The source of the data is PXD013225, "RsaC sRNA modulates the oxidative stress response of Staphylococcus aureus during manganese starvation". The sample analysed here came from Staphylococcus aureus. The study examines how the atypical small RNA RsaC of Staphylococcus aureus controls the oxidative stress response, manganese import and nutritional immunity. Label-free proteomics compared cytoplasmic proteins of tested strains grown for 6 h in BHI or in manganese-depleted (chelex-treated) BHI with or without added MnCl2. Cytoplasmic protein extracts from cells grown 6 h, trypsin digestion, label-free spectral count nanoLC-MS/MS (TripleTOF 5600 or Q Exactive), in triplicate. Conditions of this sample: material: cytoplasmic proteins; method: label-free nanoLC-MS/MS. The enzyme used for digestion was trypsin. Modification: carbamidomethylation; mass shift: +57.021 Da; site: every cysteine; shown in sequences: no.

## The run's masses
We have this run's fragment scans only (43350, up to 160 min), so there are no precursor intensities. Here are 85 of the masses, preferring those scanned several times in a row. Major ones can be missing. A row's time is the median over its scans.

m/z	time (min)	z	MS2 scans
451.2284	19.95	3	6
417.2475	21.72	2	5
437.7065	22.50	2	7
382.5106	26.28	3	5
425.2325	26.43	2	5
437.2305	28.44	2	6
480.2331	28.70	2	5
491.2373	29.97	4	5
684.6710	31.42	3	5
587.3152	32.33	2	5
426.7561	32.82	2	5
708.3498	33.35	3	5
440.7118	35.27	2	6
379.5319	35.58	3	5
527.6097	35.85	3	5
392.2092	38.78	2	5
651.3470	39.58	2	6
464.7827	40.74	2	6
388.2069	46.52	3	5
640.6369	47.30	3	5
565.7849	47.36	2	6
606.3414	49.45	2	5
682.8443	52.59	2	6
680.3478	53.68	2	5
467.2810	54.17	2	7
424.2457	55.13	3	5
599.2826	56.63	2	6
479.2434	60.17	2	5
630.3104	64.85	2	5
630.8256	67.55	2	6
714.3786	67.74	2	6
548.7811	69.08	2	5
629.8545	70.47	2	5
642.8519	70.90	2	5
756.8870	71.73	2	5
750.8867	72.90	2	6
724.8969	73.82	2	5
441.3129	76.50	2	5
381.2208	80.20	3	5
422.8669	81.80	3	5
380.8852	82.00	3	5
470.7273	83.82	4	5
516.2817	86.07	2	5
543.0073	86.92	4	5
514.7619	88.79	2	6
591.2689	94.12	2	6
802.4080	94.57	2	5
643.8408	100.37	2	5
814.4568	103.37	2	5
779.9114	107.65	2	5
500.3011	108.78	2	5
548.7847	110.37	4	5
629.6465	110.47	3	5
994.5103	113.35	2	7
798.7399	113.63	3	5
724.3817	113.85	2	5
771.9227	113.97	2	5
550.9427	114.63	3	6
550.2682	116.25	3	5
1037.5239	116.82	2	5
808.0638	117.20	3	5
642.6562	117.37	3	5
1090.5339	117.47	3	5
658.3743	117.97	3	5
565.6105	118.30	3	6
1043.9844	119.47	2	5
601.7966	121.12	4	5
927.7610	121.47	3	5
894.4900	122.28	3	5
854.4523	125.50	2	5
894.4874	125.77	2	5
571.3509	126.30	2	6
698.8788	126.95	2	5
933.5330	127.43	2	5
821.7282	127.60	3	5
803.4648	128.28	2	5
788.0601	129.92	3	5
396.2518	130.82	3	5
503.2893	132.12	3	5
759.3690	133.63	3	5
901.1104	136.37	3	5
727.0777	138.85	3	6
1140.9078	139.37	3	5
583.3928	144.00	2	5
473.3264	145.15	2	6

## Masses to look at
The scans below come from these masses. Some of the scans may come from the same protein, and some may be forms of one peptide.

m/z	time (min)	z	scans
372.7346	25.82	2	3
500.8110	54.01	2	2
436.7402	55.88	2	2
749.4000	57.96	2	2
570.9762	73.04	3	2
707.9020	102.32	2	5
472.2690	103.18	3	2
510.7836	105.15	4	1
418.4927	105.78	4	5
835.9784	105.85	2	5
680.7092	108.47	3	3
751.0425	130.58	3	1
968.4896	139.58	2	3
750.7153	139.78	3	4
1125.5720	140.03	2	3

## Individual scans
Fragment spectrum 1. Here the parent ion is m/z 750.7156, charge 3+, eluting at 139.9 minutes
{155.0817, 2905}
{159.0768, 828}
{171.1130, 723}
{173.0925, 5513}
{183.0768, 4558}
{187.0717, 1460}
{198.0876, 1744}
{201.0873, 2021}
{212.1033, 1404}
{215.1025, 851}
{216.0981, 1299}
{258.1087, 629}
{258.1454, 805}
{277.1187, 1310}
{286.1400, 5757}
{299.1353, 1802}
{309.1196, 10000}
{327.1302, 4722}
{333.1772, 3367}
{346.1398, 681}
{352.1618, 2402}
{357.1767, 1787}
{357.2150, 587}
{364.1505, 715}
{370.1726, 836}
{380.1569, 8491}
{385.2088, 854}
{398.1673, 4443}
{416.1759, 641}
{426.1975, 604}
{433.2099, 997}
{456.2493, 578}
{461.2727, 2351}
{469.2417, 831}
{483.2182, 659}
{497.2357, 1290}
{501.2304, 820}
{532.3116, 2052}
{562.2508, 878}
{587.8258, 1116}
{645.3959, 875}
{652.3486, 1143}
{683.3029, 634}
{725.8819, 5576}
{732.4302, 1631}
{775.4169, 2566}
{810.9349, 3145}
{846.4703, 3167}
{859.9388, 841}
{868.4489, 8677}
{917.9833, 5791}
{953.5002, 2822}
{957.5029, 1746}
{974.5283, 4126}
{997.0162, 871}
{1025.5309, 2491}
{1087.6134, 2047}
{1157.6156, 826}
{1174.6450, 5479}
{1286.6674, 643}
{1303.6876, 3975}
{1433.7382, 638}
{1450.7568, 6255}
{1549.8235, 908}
Ions assigned:
- y3 +GEK, 333.18
- y4 +K, 461.27
- y5 +A, 532.31
- y6 +L, 645.40
- y7 +S, 732.43
- y8 +N, 846.47
- y9 +Q, 974.53
- y10 +I, 1087.61
- y11 +S, 1174.65
- y11^2+, 587.83
- y12 +E, 1303.69
- y12^2+, 652.35
- y13 +F, 1450.76
- y13^2+, 725.88
- y14 +V, 1549.82
- y14^2+, 775.42
- y15^2+ +A, 810.93
- y16^2+ +D, 868.45
- y17^2+ +V, 917.98
- y18^2+ +A, 953.50
- y19^2+ +S, 997.02
- y20^2+ +G, 1025.53
- b2 +EA, 201.09
- b3 +G, 258.11
- b5 +SA, 416.18
- y2-H2O, 258.15
- y9-NH3, 957.50
- y11-NH3, 1157.62
- y12-NH3, 1286.67
- y13-NH3, 1433.74
- y16-NH3^2+, 859.94
- b2-H2O, 183.08
- b4-H2O, 327.13
- b5-H2O, 398.17
- b6-H2O, 497.24
- b8-H2O, 683.30
- a2, 173.09
- int(SA), 159.08
- int(AV), 171.11
- int(DA), 187.07
- int(AGS-H2O), 198.09
- int(VD), 215.10
- int(AGS), 216.10
- int(FE), 277.12
- int(AVD), 286.14
- int(FES-H2O), 346.14
- int(AVDA), 357.18
- int(FES), 364.15
- int(VDAV), 385.21
- int(DAVF), 433.21
Ranked matches:
1. EAGSAVDAVFESIQNSLAKGEK [99%]
Protein: DNA-binding protein HU (hup, Q99U17)

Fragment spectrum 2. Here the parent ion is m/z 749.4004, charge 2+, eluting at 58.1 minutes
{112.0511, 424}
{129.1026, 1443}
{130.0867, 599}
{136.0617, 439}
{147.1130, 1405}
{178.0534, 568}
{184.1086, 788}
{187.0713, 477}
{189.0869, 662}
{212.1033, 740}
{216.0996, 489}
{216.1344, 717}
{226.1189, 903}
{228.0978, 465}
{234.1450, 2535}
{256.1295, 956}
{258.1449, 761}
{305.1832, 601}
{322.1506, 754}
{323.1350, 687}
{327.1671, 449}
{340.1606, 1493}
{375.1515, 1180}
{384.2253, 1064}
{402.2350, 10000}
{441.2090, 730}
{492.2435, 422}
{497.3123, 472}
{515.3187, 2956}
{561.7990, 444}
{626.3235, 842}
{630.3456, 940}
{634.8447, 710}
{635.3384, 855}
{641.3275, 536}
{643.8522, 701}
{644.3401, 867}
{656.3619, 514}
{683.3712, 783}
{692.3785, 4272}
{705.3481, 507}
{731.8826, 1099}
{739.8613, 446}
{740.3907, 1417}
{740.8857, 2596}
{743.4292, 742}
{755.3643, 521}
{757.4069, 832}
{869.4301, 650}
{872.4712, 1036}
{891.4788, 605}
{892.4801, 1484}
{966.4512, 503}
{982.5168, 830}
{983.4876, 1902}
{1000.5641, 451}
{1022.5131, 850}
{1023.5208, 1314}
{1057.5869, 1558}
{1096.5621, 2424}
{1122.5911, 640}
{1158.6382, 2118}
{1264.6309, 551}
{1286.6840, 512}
Ions assigned:
- y1 +K, 147.11
- y2 +S, 234.15
- y3 +A, 305.18
- y4 +P, 402.24
- y5 +I, 515.32
- y6 +D, 630.35
- y7 +I, 743.43
- y8 +E, 872.47
- y9 +K, 1000.56
- y10 +G, 1057.59
- y11 +T, 1158.64
- y12 +Q, 1286.68
- y12^2+, 643.85
- y13^2+ +P, 692.38
- b2 +NP, 212.10
- b3 +Q, 340.16
- b4 +T, 441.21
- b6 +GK, 626.32
- b7 +E, 755.36
- b9 +ID, 983.49
- b9^2+, 492.24
- b10 +I, 1096.56
- y1-H2O, 129.10
- y1-NH3, 130.09
- y2-H2O, 216.13
- y4-H2O, 384.23
- y5-H2O, 497.31
- y12-H2O^2+, 634.84
- y12-NH3^2+, 635.34
- y13-H2O^2+, 683.37
- b3-H2O, 322.15
- b3-NH3, 323.14
- b9-NH3, 966.45
- a2, 184.11
- prec-H2O^2+, 740.39
- prec-NH3^2+, 740.89
- int(PQ), 226.12
- int(PAS), 256.13
- int(KE), 258.14
- int(PQT), 327.17
- int(PQTGKE), 641.33
Ranked matches:
1. NPQTGKEIDIPASK [99%]
Protein: DNA-binding protein HU (hup, Q99U17)

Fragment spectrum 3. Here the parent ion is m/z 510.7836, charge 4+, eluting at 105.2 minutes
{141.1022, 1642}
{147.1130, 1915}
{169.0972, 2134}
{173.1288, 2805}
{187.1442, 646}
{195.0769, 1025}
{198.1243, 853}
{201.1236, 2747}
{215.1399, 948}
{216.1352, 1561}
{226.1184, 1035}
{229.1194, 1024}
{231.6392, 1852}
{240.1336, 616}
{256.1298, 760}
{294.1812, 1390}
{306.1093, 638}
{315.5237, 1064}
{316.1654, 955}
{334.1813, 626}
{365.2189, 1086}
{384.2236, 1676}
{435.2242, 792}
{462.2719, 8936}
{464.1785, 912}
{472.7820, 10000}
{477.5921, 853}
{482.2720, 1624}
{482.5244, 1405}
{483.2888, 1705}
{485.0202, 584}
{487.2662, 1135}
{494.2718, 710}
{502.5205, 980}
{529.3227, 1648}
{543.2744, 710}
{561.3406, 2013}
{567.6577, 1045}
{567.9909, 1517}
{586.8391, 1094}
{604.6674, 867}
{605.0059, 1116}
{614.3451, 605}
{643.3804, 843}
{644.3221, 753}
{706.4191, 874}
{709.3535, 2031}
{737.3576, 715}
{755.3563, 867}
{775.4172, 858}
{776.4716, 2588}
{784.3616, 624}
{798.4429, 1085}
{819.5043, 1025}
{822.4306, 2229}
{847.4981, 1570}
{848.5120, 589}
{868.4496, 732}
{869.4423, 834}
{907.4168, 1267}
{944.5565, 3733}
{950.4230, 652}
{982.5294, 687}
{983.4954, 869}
Compared with scan 2, this peptide measures about 542.32 Da heavier. The peaks in common include that scan's y1. Shifted by that mass: scan 2's y2 to 776.47 (y7 here), y3 to 847.50 (y8 here), y4 to 944.56 (y9 here).
Ions assigned:
- y1 +K, 147.11
- y2 +F, 294.18
- y3 +A, 365.22
- y4 +P, 462.27
- y4^2+, 231.64
- y5 +V, 561.34
- y7 +SK, 776.47
- y8 +A, 847.50
- y9 +P, 944.56
- y9^2+, 472.78
- y9^3+, 315.52
- y10^2+ +I, 529.32
- y11^2+ +D, 586.84
- y12^2+ +I, 643.38
- y16^3+, 567.66
- y18^4+ +PQ, 482.27
- b8, 868.45
- b2-NH3, 195.08
- b7-H2O, 737.36
- int(PA-CO), 141.10
- int(PA), 169.10
- int(PQ-CO), 198.12
- int(ID-CO), 201.12
- int(SK), 216.14
- int(PQ), 226.12
- int(ID), 229.12
- int(PAS), 256.13
- int(PAF), 316.17
- int(PASK), 384.22
- int(PASKV), 483.29
- y18^4+ isotope, 482.52
- y16^3+ isotope, 567.99
Ranked matches:
1. NPQTGKEIDIPASKVPAFK [99%]
Protein: DNA-binding protein HU (hup, Q99U17)

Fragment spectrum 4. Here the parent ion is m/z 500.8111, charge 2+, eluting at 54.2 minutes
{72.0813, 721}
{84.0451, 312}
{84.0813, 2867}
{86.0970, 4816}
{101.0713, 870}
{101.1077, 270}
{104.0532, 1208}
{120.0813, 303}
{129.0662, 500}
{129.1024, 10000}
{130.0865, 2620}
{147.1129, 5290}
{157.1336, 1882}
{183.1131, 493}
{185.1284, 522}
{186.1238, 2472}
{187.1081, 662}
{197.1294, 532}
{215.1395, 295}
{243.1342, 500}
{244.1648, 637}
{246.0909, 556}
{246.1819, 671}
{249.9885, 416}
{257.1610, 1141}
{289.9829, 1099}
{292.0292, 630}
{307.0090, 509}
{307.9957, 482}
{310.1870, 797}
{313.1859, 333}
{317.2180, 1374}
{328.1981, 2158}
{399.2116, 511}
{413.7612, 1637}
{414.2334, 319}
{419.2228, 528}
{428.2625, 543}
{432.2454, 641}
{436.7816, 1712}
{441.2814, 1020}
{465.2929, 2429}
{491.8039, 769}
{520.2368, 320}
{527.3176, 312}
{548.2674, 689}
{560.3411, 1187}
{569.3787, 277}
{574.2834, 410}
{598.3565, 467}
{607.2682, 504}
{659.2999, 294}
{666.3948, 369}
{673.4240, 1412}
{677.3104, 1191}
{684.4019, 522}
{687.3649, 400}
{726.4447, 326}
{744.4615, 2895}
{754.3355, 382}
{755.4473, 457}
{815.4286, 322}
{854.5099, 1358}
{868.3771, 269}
Ions assigned:
- y1 +K, 147.11
- y2 +V, 246.18
- y3 +A, 317.22
- y4 +D, 432.25
- y5 +K, 560.34
- y6 +L, 673.42
- y7 +A, 744.46
- y8^2+ +K, 436.78
- y9^2+ +G, 465.29
- b2 +AG, 129.07
- b3 +K, 257.16
- b4 +A, 328.20
- b5 +L, 441.28
- b6 +K, 569.38
- b7 +D, 684.40
- b8 +A, 755.45
- b9 +V, 854.51
- y1-H2O, 129.10
- y1-NH3, 130.09
- y4-H2O, 414.23
- y7-H2O, 726.44
- b4-H2O, 310.19
- b7-H2O, 666.39
- a2, 101.07
- prec-H2O^2+, 491.80
- int(GK), 186.12
- immonium V, 72.08
- immonium K-NH3, 84.08
- immonium L/I, 86.10
- immonium K, 101.11
Ranked matches:
1. AGKALKDAVK [99%]
Protein: DNA-binding protein HU (hup, Q99U17)
Likely interfering peptide: AIQIDTNPK, 2+, precursor 500.28. Ions: b2 185.13, y2 244.16, b3 313.19, y5 574.28, y6 687.36, y7 815.43

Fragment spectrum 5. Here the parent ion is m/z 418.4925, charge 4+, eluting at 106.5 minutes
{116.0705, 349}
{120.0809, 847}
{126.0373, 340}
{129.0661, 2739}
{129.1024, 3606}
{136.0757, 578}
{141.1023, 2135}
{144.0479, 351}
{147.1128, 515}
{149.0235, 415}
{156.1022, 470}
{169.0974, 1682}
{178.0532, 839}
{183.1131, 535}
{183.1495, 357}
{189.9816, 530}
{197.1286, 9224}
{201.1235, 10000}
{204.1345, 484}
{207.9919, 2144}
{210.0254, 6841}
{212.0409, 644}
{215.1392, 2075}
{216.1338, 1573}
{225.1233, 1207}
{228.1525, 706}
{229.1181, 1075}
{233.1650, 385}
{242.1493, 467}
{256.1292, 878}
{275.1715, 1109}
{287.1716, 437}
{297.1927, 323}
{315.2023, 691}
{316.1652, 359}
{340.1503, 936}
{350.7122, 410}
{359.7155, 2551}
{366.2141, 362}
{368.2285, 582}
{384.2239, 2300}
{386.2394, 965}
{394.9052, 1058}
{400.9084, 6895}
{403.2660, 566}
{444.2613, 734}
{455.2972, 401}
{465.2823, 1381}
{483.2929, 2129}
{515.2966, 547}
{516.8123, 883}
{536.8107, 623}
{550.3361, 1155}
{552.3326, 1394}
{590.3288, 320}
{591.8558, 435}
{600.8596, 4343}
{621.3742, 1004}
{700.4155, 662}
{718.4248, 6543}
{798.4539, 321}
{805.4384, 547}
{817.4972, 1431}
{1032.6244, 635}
Ions assigned:
- y1 +K, 147.11
- y2 +G, 204.13
- y3 +A, 275.17
- y4 +K, 403.27
- y5 +F, 550.34
- y6 +A, 621.37
- y7 +P, 718.42
- y7^2+, 359.72
- y8 +V, 817.50
- y10 +SK, 1032.62
- y10^2+, 516.81
- y11^2+ +A, 552.33
- y12^2+ +P, 600.86
- y12^3+, 400.91
- y1-H2O, 129.10
- y4-NH3, 386.24
- y12-H2O^2+, 591.86
- b2-H2O, 225.12
- b3-H2O, 340.15
- a2, 215.14
- int(PAS), 256.13
- int(ASK), 287.17
- int(SKV-H2O), 297.19
- int(SKV), 315.20
- int(PAF), 316.17
- int(PASK), 384.22
- int(PAFK), 444.26
- int(PASKV), 483.29
- int(PAFKA), 515.30
- immonium F, 120.08
Ranked matches:
1. EIDIPASKVPAFKAGK [99%]
Protein: DNA-binding protein HU (hup, Q99U17)

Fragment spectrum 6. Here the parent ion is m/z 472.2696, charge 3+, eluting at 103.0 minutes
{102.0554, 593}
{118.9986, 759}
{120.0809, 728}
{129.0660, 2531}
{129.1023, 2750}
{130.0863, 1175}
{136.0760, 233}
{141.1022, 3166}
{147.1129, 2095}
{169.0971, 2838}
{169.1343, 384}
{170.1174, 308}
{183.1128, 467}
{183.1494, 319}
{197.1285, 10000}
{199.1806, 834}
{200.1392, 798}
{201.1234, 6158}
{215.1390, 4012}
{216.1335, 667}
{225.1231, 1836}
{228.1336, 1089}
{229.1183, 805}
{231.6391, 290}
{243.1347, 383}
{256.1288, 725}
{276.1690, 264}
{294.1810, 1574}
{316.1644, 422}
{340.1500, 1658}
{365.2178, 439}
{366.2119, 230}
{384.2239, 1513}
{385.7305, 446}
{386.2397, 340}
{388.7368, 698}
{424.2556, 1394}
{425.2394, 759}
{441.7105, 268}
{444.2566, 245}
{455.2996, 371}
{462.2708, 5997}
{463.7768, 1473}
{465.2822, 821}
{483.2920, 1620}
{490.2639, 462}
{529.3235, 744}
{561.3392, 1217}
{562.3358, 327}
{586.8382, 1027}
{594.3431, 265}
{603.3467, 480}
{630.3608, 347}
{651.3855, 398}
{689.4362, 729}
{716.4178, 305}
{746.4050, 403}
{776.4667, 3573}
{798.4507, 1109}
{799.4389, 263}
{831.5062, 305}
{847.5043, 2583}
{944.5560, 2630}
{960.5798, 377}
Compared with scan 5, this peptide measures about 256.15 Da lighter. Recurring here: that scan's y1. Shifted by that mass, divided by the ion's charge: scan 5's y5 to 294.18 (y2 here), y6 to 365.22 (y3 here), y7 to 462.27 (y4 here), y7^2+ to 231.64 (y4^2+ here), y8 to 561.34 (y5 here).
Ions assigned:
- y1 +K, 147.11
- y2 +F, 294.18
- y3 +A, 365.22
- y3^2+, 183.11
- y4 +P, 462.27
- y4^2+, 231.64
- y5 +V, 561.34
- y6 +K, 689.44
- y7 +S, 776.47
- y7^2+, 388.74
- y8 +A, 847.50
- y8^2+, 424.26
- y9 +P, 944.56
- y10^2+ +I, 529.32
- y11^2+ +D, 586.84
- b2 +EI, 243.13
- y1-H2O, 129.10
- y1-NH3, 130.09
- y2-H2O, 276.17
- y9-H2O^2+, 463.78
- b2-H2O, 225.12
- b3-H2O, 340.15
- a1, 102.06
- a2, 215.14
- int(PA-CO), 141.10
- int(PA), 169.10
- int(VP-CO), 169.13
- int(VP), 197.13
- int(ID-CO), 201.12
- int(SK), 216.13
- int(ID), 229.12
- int(PAS), 256.13
- int(PAF), 316.16
- int(PASK), 384.22
- int(ASKV), 386.24
- int(PASKV), 483.29
- immonium F, 120.08
Ranked matches:
1. EIDIPASKVPAFK [99%]
Protein: DNA-binding protein HU (hup, Q99U17)

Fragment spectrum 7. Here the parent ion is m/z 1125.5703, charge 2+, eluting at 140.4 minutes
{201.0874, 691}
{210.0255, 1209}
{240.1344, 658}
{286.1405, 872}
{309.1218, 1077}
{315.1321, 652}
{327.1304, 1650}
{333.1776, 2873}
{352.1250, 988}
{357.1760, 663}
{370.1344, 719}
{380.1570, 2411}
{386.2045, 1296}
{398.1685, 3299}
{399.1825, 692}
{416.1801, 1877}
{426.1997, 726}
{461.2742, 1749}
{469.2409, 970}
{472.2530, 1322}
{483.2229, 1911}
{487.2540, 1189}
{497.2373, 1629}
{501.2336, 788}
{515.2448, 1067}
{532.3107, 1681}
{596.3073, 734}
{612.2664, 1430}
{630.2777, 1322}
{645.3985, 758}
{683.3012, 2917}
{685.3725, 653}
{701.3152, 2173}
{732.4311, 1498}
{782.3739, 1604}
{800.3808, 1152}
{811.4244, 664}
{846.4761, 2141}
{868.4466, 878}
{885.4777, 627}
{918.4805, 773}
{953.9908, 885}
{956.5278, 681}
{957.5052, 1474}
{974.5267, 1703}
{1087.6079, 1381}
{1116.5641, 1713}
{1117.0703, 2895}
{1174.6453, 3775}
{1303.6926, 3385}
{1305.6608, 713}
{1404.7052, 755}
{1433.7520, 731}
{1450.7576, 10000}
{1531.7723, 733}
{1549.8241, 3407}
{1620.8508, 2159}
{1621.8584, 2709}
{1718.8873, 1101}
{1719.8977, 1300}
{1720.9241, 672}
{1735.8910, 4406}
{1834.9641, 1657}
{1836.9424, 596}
The same neutral mass as scan 1, in a different charge state and at about the same time. Recurring here: that scan's y8, y9, y10, y11, y12, y13, y14 and y16^2+.
Ions assigned:
- y3 +GEK, 333.18
- y4 +K, 461.27
- y5 +A, 532.31
- y6 +L, 645.40
- y7 +S, 732.43
- y8 +N, 846.48
- y9 +Q, 974.53
- y10 +I, 1087.61
- y11 +S, 1174.65
- y12 +E, 1303.69
- y13 +F, 1450.76
- y14 +V, 1549.82
- y15 +A, 1620.85
- y16 +D, 1735.89
- y16^2+, 868.45
- y17 +V, 1834.96
- b2 +EA, 201.09
- b5 +GSA, 416.18
- b6 +V, 515.24
- b7 +D, 630.28
- b8 +A, 701.32
- b9 +V, 800.38
- y9-H2O, 956.53
- y9-NH3, 957.51
- y13-NH3, 1433.75
- y16-NH3, 1718.89
- b4-H2O, 327.13
- b5-H2O, 398.17
- b6-H2O, 497.24
- b7-H2O, 612.27
- b8-H2O, 683.30
- b9-H2O, 782.37
- a6, 487.25
- prec-H2O^2+, 1116.56
- prec-NH3^2+, 1117.07
- int(AVD), 286.14
- int(AVDA), 357.18
- int(NSLA), 386.20
- y15 isotope, 1621.86
- y16-NH3 isotope, 1719.90
Ranked matches:
1. EAGSAVDAVFESIQNSLAKGEK [99%]
Protein: DNA-binding protein HU (hup, Q99U17)

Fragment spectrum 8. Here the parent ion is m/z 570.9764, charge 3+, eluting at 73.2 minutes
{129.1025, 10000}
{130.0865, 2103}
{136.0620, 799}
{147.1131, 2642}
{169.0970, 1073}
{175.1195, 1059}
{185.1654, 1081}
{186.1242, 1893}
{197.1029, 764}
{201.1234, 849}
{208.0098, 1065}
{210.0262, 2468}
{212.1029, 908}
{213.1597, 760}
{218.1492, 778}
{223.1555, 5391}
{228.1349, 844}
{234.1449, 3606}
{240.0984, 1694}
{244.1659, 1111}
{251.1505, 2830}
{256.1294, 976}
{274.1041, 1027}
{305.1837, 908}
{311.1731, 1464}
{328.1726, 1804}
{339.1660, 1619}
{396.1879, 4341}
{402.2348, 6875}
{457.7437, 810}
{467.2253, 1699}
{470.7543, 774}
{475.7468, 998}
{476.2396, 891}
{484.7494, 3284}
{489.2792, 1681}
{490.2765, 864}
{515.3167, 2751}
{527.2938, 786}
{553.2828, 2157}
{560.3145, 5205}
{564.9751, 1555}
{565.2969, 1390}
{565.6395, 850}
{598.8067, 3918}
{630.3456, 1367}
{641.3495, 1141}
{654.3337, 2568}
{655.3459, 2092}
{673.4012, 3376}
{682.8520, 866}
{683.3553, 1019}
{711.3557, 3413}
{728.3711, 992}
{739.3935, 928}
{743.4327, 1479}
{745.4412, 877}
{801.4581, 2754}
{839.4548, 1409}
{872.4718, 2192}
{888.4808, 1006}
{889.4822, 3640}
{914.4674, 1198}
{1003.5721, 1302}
Relative to scan 2, this peptide measures about 213.12 Da heavier. Shared peaks include that scan's y1, y2, y3, y4, y5, y6, y7 and y8. Moved by the same mass, divided by the ion's charge: scan 2's b3 to 553.28 (b5 here), b4 to 654.33 (b6 here), b6 to 839.45 (b8 here), b9^2+ to 598.81 (b11^2+ here).
Ions assigned:
- y1 +K, 147.11
- y2 +S, 234.14
- y3 +A, 305.18
- y4 +P, 402.23
- y5 +I, 515.32
- y6 +D, 630.35
- y7 +I, 743.43
- y8 +E, 872.47
- b3 +GRN, 328.17
- b5 +PQ, 553.28
- b6 +T, 654.33
- b7 +G, 711.36
- b8 +K, 839.45
- b9^2+ +E, 484.75
- b11^2+ +ID, 598.81
- b12^2+ +I, 655.35
- b14^2+ +PA, 739.39
- y1-H2O, 129.10
- y1-NH3, 130.09
- b2-NH3, 197.10
- b9-H2O^2+, 475.75
- b9-NH3^2+, 476.24
- a7, 683.36
- prec-H2O^3+, 564.98
- prec-NH3^3+, 565.30
- int(PA), 169.10
- int(GK), 186.12
- int(NP), 212.10
- int(PAS), 256.13
Ranked matches:
1. GRNPQTGKEIDIPASK [99%]
Protein: DNA-binding protein HU (hup, Q99U17)

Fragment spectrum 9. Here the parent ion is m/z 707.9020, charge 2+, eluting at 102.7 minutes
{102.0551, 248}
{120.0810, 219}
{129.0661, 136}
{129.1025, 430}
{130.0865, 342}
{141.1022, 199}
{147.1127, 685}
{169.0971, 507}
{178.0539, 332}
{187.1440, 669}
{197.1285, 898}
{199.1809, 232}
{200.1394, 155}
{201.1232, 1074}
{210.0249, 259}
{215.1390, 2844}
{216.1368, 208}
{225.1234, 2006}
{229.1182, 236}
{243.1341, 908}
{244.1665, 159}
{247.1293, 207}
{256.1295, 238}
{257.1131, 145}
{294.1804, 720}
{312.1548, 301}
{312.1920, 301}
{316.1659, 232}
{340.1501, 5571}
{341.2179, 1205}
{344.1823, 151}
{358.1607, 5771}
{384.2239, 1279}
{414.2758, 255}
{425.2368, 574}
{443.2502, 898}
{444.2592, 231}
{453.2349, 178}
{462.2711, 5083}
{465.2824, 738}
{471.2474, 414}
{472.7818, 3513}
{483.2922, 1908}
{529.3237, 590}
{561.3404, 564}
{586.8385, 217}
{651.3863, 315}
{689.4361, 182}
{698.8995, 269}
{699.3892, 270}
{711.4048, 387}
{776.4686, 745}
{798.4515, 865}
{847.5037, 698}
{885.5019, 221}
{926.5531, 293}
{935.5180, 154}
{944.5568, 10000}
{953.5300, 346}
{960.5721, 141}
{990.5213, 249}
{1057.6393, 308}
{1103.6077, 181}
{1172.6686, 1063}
Same neutral mass as scan 6, at another charge and at about the same time. Shared peaks include scan 6's y4, y5, y6, y7, y8, y9, y10^2+ and y11^2+.
Ions assigned:
- y1 +K, 147.11
- y2 +F, 294.18
- y4 +PA, 462.27
- y5 +V, 561.34
- y6 +K, 689.44
- y7 +S, 776.47
- y8 +A, 847.50
- y9 +P, 944.56
- y9^2+, 472.78
- y10 +I, 1057.64
- y10^2+, 529.32
- y11 +D, 1172.67
- y11^2+, 586.84
- b2 +EI, 243.13
- b3 +D, 358.16
- b4 +I, 471.25
- b9, 953.53
- y1-H2O, 129.10
- y1-NH3, 130.09
- y4-H2O, 444.26
- y9-H2O, 926.55
- b2-H2O, 225.12
- b3-H2O, 340.15
- b4-H2O, 453.23
- b9-H2O, 935.52
- b11-H2O, 1103.61
- a1, 102.06
- a2, 215.14
- a4, 443.25
- prec-H2O^2+, 698.90
- prec-NH3^2+, 699.39
- int(PA-CO), 141.10
- int(PA), 169.10
- int(VP), 197.13
- int(ID-CO), 201.12
- int(ID), 229.12
- int(PAS), 256.13
- int(PAF), 316.17
- int(PASK), 384.22
- int(PASKV), 483.29
- immonium F, 120.08
Ranked matches:
1. EIDIPASKVPAFK [99%]
Protein: DNA-binding protein HU (hup, Q99U17)

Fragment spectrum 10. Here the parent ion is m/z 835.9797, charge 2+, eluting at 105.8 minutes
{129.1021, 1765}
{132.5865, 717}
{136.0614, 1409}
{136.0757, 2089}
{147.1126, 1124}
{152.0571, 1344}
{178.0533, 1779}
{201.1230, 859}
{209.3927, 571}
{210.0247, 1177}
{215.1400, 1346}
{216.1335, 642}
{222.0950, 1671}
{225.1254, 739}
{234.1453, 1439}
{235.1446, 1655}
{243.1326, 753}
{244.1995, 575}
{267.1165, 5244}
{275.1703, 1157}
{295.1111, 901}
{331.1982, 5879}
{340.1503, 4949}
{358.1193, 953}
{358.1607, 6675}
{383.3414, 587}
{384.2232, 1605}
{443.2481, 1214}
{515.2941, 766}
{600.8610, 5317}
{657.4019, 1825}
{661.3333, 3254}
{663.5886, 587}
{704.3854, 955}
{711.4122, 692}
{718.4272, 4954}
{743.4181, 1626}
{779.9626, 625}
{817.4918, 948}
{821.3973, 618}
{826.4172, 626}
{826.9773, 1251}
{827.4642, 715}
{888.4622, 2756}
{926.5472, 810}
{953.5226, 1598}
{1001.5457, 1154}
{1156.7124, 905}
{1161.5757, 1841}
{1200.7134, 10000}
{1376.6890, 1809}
The same neutral mass as scan 5, in a different charge state. Shared peaks include scan 5's y1, y3, y7, y8 and y12^2+.
Ions assigned:
- y1 +K, 147.11
- y3 +AG, 275.17
- y7, 718.43
- y8 +V, 817.49
- y12, 1200.71
- y12^2+, 600.86
- y13^2+ +I, 657.40
- b2 +EI, 243.13
- b3 +D, 358.16
- b9, 953.52
- y1-H2O, 129.10
- b2-H2O, 225.13
- b3-H2O, 340.15
- a2, 215.14
- prec-H2O^2+, 826.98
- prec-NH3^2+, 827.46
- int(SK), 216.13
- int(PASK), 384.22
- int(PAFKA), 515.29
Ranked matches:
1. EIDIPASKVPAFKAGK [90%]
Protein: DNA-binding protein HU (hup, Q99U17)
Likely interfering peptide: MYGGTCINIGCIPSK, 2+, precursor 835.89. Ions: y2 234.15, b2 295.11, y3 331.20, y6 661.33, y8 888.46, y9 1001.55, y10 1161.58

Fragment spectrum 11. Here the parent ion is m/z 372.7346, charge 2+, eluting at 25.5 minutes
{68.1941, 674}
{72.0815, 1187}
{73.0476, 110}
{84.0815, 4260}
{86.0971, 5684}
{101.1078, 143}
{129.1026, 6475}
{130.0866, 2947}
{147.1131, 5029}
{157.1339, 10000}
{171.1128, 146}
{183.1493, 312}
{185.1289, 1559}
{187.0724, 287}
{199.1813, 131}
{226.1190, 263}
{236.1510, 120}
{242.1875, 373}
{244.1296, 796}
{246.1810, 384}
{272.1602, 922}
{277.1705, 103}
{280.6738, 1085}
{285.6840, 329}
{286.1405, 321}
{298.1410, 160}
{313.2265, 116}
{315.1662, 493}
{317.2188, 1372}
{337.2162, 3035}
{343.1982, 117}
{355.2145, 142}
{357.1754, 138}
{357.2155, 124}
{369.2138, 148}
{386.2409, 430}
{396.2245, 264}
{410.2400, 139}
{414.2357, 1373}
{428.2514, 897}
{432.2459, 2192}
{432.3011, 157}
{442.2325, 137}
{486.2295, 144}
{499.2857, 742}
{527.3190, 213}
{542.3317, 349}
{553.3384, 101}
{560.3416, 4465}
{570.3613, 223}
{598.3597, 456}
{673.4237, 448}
Relative to scan 4, the neutral mass is about 256.15 Da lighter. The peaks in common include scan 4's y1, y2, y3, y4, y5 and y6. Shifted by that mass: scan 4's b5 to 185.13 (b2 here), b6 to 313.23 (b3 here), b7 to 428.25 (b4 here), b8 to 499.29 (b5 here), b9 to 598.36 (b6 here).
Ions assigned:
- y1 +K, 147.11
- y2 +V, 246.18
- y3 +A, 317.22
- y4 +D, 432.25
- y5 +K, 560.34
- y5^2+, 280.67
- y6 +L, 673.42
- y6^2+, 337.22
- b2 +AL, 185.13
- b3 +K, 313.23
- b4 +D, 428.25
- b5 +A, 499.29
- b6 +V, 598.36
- y1-H2O, 129.10
- y1-NH3, 130.09
- y4-H2O, 414.24
- y5-H2O, 542.33
- y5-NH3^2+, 272.16
- b4-H2O, 410.24
- a2, 157.13
- a6, 570.36
- int(AV), 171.11
- int(DA), 187.07
- int(LK), 242.19
- int(KD), 244.13
- int(DAV), 286.14
- int(KDA), 315.17
- int(LKD), 357.22
- immonium V, 72.08
- immonium K-NH3, 84.08
- immonium L/I, 86.10
- immonium K, 101.11
Ranked matches:
1. ALKDAVK [99%]
Protein: DNA-binding protein HU (hup, Q99U17)

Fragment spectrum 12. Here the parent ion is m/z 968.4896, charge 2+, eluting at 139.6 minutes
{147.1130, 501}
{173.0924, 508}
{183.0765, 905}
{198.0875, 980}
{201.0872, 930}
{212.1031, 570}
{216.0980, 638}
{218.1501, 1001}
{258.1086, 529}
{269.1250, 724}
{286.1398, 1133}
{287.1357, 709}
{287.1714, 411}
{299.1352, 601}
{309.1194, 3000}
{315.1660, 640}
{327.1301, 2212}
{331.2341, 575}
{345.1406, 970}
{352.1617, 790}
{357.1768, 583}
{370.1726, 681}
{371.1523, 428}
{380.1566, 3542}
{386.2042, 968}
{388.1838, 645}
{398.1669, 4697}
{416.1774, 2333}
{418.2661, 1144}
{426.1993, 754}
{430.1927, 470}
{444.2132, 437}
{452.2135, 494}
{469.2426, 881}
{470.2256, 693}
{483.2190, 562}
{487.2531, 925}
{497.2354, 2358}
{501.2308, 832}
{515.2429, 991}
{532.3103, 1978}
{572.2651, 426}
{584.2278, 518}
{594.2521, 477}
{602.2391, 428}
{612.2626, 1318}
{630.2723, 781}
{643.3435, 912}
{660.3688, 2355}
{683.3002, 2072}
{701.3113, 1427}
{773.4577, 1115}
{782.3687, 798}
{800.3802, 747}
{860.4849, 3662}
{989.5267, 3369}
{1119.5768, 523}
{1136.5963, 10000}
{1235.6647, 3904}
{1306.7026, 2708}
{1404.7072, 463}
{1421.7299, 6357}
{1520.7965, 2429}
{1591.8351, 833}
Against scan 1, this peptide measures about 314.16 Da lighter. The peaks in common include that scan's b2, b3 and b5. Moved by the same mass: that scan's y4 to 147.11 (y1 here), y5 to 218.15 (y2 here), y6 to 331.23 (y3 here), y7 to 418.27 (y4 here), y8 to 532.31 (y5 here).
Ions assigned:
- y1 +K, 147.11
- y2 +A, 218.15
- y3 +L, 331.23
- y4 +S, 418.27
- y5 +N, 532.31
- y6 +Q, 660.37
- y7 +I, 773.46
- y8 +S, 860.48
- y9 +E, 989.53
- y10 +F, 1136.60
- y11 +V, 1235.66
- y12 +A, 1306.70
- y13 +D, 1421.73
- y14 +V, 1520.80
- y15 +A, 1591.84
- b2 +EA, 201.09
- b3 +G, 258.11
- b4 +S, 345.14
- b5 +A, 416.18
- b6 +V, 515.24
- b7 +D, 630.27
- b8 +A, 701.31
- b9 +V, 800.38
- y6-NH3, 643.34
- y10-NH3, 1119.58
- y13-NH3, 1404.71
- b2-H2O, 183.08
- b4-H2O, 327.13
- b5-H2O, 398.17
- b6-H2O, 497.24
- b7-H2O, 612.26
- b8-H2O, 683.30
- b9-H2O, 782.37
- a2, 173.09
- a5, 388.18
- a6, 487.25
- int(AGS-H2O), 198.09
- int(AGS), 216.10
- int(AVD), 286.14
- int(AGSA), 287.14
- int(NSL), 315.17
- int(AVDA), 357.18
- int(NSLA), 386.20
Ranked matches:
1. EAGSAVDAVFESIQNSLAK [99%]
Protein: DNA-binding protein HU (hup, Q99U17)

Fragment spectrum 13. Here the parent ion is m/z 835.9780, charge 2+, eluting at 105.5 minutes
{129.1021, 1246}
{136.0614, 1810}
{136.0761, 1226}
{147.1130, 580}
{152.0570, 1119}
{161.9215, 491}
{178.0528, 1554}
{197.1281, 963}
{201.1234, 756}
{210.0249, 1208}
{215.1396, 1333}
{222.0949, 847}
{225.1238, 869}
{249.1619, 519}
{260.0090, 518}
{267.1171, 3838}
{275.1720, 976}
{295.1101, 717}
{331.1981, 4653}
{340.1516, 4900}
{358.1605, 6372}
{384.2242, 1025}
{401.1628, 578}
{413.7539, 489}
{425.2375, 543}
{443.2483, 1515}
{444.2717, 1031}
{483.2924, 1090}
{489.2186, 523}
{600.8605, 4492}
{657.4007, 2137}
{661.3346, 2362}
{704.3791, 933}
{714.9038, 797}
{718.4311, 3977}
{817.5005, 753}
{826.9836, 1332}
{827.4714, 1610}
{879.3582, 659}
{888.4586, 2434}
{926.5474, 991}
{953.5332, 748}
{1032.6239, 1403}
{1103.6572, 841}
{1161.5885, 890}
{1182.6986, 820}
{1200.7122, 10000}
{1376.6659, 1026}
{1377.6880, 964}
The same neutral mass as scan 5, at another charge. The peaks in common include that scan's y1, y3, y7, y8, y10 and y12^2+.
Ions assigned:
- y1 +K, 147.11
- y3 +AG, 275.17
- y7, 718.43
- y8 +V, 817.50
- y10 +SK, 1032.62
- y11 +A, 1103.66
- y12 +P, 1200.71
- y12^2+, 600.86
- y13^2+ +I, 657.40
- b3 +EID, 358.16
- b9, 953.53
- y1-H2O, 129.10
- y12-H2O, 1182.70
- b2-H2O, 225.12
- b3-H2O, 340.15
- a2, 215.14
- prec-H2O^2+, 826.98
- prec-NH3^2+, 827.47
- int(VP), 197.13
- int(PASK), 384.22
- int(PASKV), 483.29
Ranked matches:
1. EIDIPASKVPAFKAGK [99%]
Protein: DNA-binding protein HU (hup, Q99U17)
Likely interfering peptide: MYGGTCINIGCIPSK, 2+, precursor 835.89. Ions: b2 295.11, y3 331.20, y6 661.33, y8 888.46, y13 1376.67

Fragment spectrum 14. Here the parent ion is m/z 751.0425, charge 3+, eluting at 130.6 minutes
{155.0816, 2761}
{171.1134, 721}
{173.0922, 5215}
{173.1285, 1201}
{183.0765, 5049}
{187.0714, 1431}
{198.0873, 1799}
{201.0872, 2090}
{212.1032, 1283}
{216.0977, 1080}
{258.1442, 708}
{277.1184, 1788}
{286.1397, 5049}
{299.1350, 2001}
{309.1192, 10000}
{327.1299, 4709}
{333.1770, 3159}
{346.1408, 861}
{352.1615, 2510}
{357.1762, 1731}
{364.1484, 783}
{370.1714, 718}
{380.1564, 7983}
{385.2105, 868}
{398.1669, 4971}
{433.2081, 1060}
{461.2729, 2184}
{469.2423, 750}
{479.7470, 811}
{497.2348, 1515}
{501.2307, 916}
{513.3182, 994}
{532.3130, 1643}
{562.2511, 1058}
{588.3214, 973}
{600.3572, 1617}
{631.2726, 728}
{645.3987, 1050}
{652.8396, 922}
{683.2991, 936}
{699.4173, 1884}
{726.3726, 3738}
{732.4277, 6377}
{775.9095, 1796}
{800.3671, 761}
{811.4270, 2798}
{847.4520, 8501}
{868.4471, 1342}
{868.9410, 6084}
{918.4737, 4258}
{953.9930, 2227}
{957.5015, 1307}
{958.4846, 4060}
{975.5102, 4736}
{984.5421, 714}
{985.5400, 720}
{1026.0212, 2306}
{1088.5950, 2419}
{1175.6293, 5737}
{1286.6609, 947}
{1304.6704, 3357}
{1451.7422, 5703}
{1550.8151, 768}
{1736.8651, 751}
Relative to scan 7, this peptide measures about 0.98 Da heavier. Shared peaks include scan 7's b2, y3, y4, y5, y6 and y7. Moved by the same mass: that scan's y8 to 847.45, y9 to 975.51, y10 to 1088.60, y11 to 1175.63, y12 to 1304.67.
Ions assigned:
- y3 +GEK, 333.18
- y4 +K, 461.27
- y5 +A, 532.31
- y6 +L, 645.40
- y7 +S, 732.43
- y8 +N[+0.9840], 847.45
- y9 +Q, 975.51
- y10 +I, 1088.60
- y11 +S, 1175.63
- y11^2+, 588.32
- y12 +E, 1304.67
- y12^2+, 652.84
- y13 +F, 1451.74
- y13^2+, 726.37
- y14 +V, 1550.82
- y14^2+, 775.91
- y15^2+ +A, 811.43
- y16 +D, 1736.87
- y16^2+, 868.94
- y17^2+ +V, 918.47
- y18^2+ +A, 953.99
- y20^2+ +GS, 1026.02
- b2 +EA, 201.09
- y2-H2O, 258.14
- y9-H2O, 957.50
- y9-NH3, 958.48
- y9-NH3^2+, 479.75
- y12-H2O, 1286.66
- b2-H2O, 183.08
- b4-H2O, 327.13
- b5-H2O, 398.17
- b6-H2O, 497.23
- b8-H2O, 683.30
- a2, 173.09
- int(AV), 171.11
- int(DA), 187.07
- int(AGS-H2O), 198.09
- int(AGS), 216.10
- int(FE), 277.12
- int(AVD), 286.14
- int(FES-H2O), 346.14
- int(IQN[+0.9840]), 357.18
- int(FES), 364.15
- int(VDAV), 385.21
- int(DAVF), 433.21
Ranked matches:
1. EAGSAVDAVFESIQN[+0.9840]SLAKGEK [99%]
Protein: DNA-binding protein HU (hup, Q99U17)

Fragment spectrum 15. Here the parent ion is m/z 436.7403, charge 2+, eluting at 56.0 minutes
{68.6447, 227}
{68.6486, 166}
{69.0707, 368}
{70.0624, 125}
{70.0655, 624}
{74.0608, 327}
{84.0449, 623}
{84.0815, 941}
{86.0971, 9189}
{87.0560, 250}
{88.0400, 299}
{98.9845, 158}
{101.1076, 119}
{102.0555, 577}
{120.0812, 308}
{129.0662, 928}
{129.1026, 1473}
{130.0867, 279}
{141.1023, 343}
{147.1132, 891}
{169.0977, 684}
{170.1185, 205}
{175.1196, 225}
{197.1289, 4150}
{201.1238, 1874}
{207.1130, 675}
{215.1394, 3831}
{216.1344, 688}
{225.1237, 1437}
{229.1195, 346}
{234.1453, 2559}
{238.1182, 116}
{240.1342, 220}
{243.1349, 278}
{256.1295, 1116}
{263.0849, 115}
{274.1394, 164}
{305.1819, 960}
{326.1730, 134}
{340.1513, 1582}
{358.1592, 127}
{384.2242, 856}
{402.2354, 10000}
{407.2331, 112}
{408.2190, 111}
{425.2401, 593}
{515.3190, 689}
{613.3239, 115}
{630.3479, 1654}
Relative to scan 6, the neutral mass is about 542.32 Da lighter. Recurring here: that scan's b2 and y1. Shifted by that mass: that scan's y7 to 234.15 (y2 here), y8 to 305.18 (y3 here), y9 to 402.24 (y4 here).
Ions assigned:
- y1 +K, 147.11
- y2 +S, 234.15
- y3 +A, 305.18
- y4 +P, 402.24
- y5 +I, 515.32
- y6 +D, 630.35
- b2 +EI, 243.13
- b3 +D, 358.16
- y1-H2O, 129.10
- y1-NH3, 130.09
- y2-H2O, 216.13
- y4-H2O, 384.22
- y6-NH3, 613.32
- b2-H2O, 225.12
- b3-H2O, 340.15
- a1, 102.06
- a2, 215.14
- int(PA-CO), 141.10
- int(PA), 169.10
- int(ID-CO), 201.12
- int(ID), 229.12
- int(PAS-H2O), 238.12
- int(PAS), 256.13
- int(DIP), 326.17
- immonium P, 70.07
- immonium E-H2O, 84.04
- immonium K-NH3, 84.08
- immonium L/I, 86.10
- immonium D, 88.04
- immonium K, 101.11
Ranked matches:
1. EIDIPASK [99%]
Protein: DNA-binding protein HU (hup, Q99U17)

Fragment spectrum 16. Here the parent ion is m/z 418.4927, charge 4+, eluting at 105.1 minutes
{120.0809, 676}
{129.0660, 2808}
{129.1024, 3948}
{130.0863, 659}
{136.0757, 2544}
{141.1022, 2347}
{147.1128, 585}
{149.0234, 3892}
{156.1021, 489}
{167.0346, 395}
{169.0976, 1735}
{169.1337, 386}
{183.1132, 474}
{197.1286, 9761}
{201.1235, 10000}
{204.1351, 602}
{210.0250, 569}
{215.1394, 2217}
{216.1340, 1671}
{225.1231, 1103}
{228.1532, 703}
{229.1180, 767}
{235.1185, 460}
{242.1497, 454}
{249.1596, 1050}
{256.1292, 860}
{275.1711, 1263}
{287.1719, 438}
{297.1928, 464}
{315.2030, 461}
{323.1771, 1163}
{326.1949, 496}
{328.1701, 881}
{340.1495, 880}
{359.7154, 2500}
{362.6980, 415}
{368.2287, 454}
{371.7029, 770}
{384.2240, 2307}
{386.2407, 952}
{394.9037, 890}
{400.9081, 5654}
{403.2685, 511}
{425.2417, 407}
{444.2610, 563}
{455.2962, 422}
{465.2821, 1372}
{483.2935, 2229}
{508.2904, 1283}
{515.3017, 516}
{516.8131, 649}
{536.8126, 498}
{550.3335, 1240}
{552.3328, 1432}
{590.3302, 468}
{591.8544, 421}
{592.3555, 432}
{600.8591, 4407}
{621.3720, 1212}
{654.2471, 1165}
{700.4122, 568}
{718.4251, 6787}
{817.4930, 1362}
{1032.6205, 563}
Same neutral mass as scan 13, at another charge and at about the same time. Shared peaks include that scan's y1, y3, y7, y8, y10 and y12^2+.
Ions assigned:
- y1 +K, 147.11
- y2 +G, 204.14
- y3 +A, 275.17
- y4 +K, 403.27
- y5 +F, 550.33
- y6 +A, 621.37
- y7 +P, 718.43
- y7^2+, 359.72
- y8 +V, 817.49
- y10 +SK, 1032.62
- y10^2+, 516.81
- y11^2+ +A, 552.33
- y12^2+ +P, 600.86
- y12^3+, 400.91
- y1-H2O, 129.10
- y1-NH3, 130.09
- y4-NH3, 386.24
- y12-H2O^2+, 591.85
- b2-H2O, 225.12
- b3-H2O, 340.15
- a2, 215.14
- int(PAS), 256.13
- int(ASK), 287.17
- int(SKV-H2O), 297.19
- int(SKV), 315.20
- int(PASK), 384.22
- int(PAFK), 444.26
- int(PASKV), 483.29
- int(PAFKA), 515.30
- immonium F, 120.08
- y12-H2O^2+ isotope, 592.36
Ranked matches:
1. EIDIPASKVPAFKAGK [99%]
Protein: DNA-binding protein HU (hup, Q99U17)

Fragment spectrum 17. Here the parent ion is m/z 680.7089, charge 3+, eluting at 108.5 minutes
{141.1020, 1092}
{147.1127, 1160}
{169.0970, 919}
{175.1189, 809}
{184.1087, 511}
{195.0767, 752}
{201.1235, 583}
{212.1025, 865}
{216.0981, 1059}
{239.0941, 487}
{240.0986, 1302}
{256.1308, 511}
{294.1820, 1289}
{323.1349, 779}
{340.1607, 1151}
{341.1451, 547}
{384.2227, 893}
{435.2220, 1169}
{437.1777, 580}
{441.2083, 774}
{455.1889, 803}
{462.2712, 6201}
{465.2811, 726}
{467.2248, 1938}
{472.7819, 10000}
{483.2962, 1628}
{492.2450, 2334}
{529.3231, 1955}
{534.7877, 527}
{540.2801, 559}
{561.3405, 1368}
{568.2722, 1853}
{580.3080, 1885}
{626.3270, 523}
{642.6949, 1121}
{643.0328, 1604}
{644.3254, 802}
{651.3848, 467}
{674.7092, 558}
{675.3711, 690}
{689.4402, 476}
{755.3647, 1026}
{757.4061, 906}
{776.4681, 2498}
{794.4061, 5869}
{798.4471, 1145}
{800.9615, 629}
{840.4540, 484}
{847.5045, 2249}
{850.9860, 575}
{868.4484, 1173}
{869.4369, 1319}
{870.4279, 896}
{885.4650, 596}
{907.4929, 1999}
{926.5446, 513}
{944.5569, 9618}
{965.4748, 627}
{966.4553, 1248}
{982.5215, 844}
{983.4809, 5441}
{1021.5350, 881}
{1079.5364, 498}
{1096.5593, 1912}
The same neutral mass as scan 3, in a different charge state, but 3 min later. The peaks in common include scan 3's y2, y4, y5, y7, y8, y9, y9^2+ and y10^2+.
Ions assigned:
- y1 +K, 147.11
- y2 +F, 294.18
- y4 +PA, 462.27
- y5 +V, 561.34
- y6 +K, 689.44
- y7 +S, 776.47
- y8 +A, 847.50
- y9 +P, 944.56
- y9^2+, 472.78
- y10^2+ +I, 529.32
- y16^2+, 850.99
- y18^3+ +PQ, 642.69
- b2 +NP, 212.10
- b3 +Q, 340.16
- b4 +T, 441.21
- b6 +GK, 626.33
- b7 +E, 755.36
- b8 +I, 868.45
- b9 +D, 983.48
- b9^2+, 492.25
- b10 +I, 1096.56
- y9-H2O, 926.54
- b2-NH3, 195.08
- b3-NH3, 323.13
- b9-H2O, 965.47
- b9-NH3, 966.46
- b10-NH3, 1079.54
- b10-NH3^2+, 540.28
- a2, 184.11
- a8, 840.45
- prec-H2O^3+, 674.71
- int(PA-CO), 141.10
- int(PA), 169.10
- int(PAS), 256.13
- int(PASK), 384.22
- int(PASKV), 483.30
- y18^3+ isotope, 643.03
Ranked matches:
1. NPQTGKEIDIPASKVPAFK [99%]
Protein: DNA-binding protein HU (hup, Q99U17)

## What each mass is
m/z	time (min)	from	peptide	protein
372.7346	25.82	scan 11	ALKDAVK	hup
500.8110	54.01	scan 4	AGKALKDAVK	hup
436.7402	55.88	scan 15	EIDIPASK	hup
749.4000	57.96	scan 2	NPQTGKEIDIPASK	hup
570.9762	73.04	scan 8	GRNPQTGKEIDIPASK	hup
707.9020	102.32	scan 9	EIDIPASKVPAFK	hup
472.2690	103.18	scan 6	EIDIPASKVPAFK	hup
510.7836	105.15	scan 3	NPQTGKEIDIPASKVPAFK	hup
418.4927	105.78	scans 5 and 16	EIDIPASKVPAFKAGK	hup
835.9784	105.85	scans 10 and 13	EIDIPASKVPAFKAGK	hup
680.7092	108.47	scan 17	NPQTGKEIDIPASKVPAFK	hup
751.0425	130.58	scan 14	EAGSAVDAVFESIQN[+0.9840]SLAKGEK	hup
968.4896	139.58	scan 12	EAGSAVDAVFESIQNSLAK	hup
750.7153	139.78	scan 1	EAGSAVDAVFESIQNSLAKGEK	hup
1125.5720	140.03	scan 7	EAGSAVDAVFESIQNSLAKGEK	hup

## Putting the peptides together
- Scans 1, 2, 3, 4, 5, 6, 7, 8, 9, 10, 11, 12, 13, 14, 15, 16 and 17: 10 peptides of DNA-binding protein HU (hup, Q99U17). These scans cover residues 20-41 and 60-90 of its 90 residues.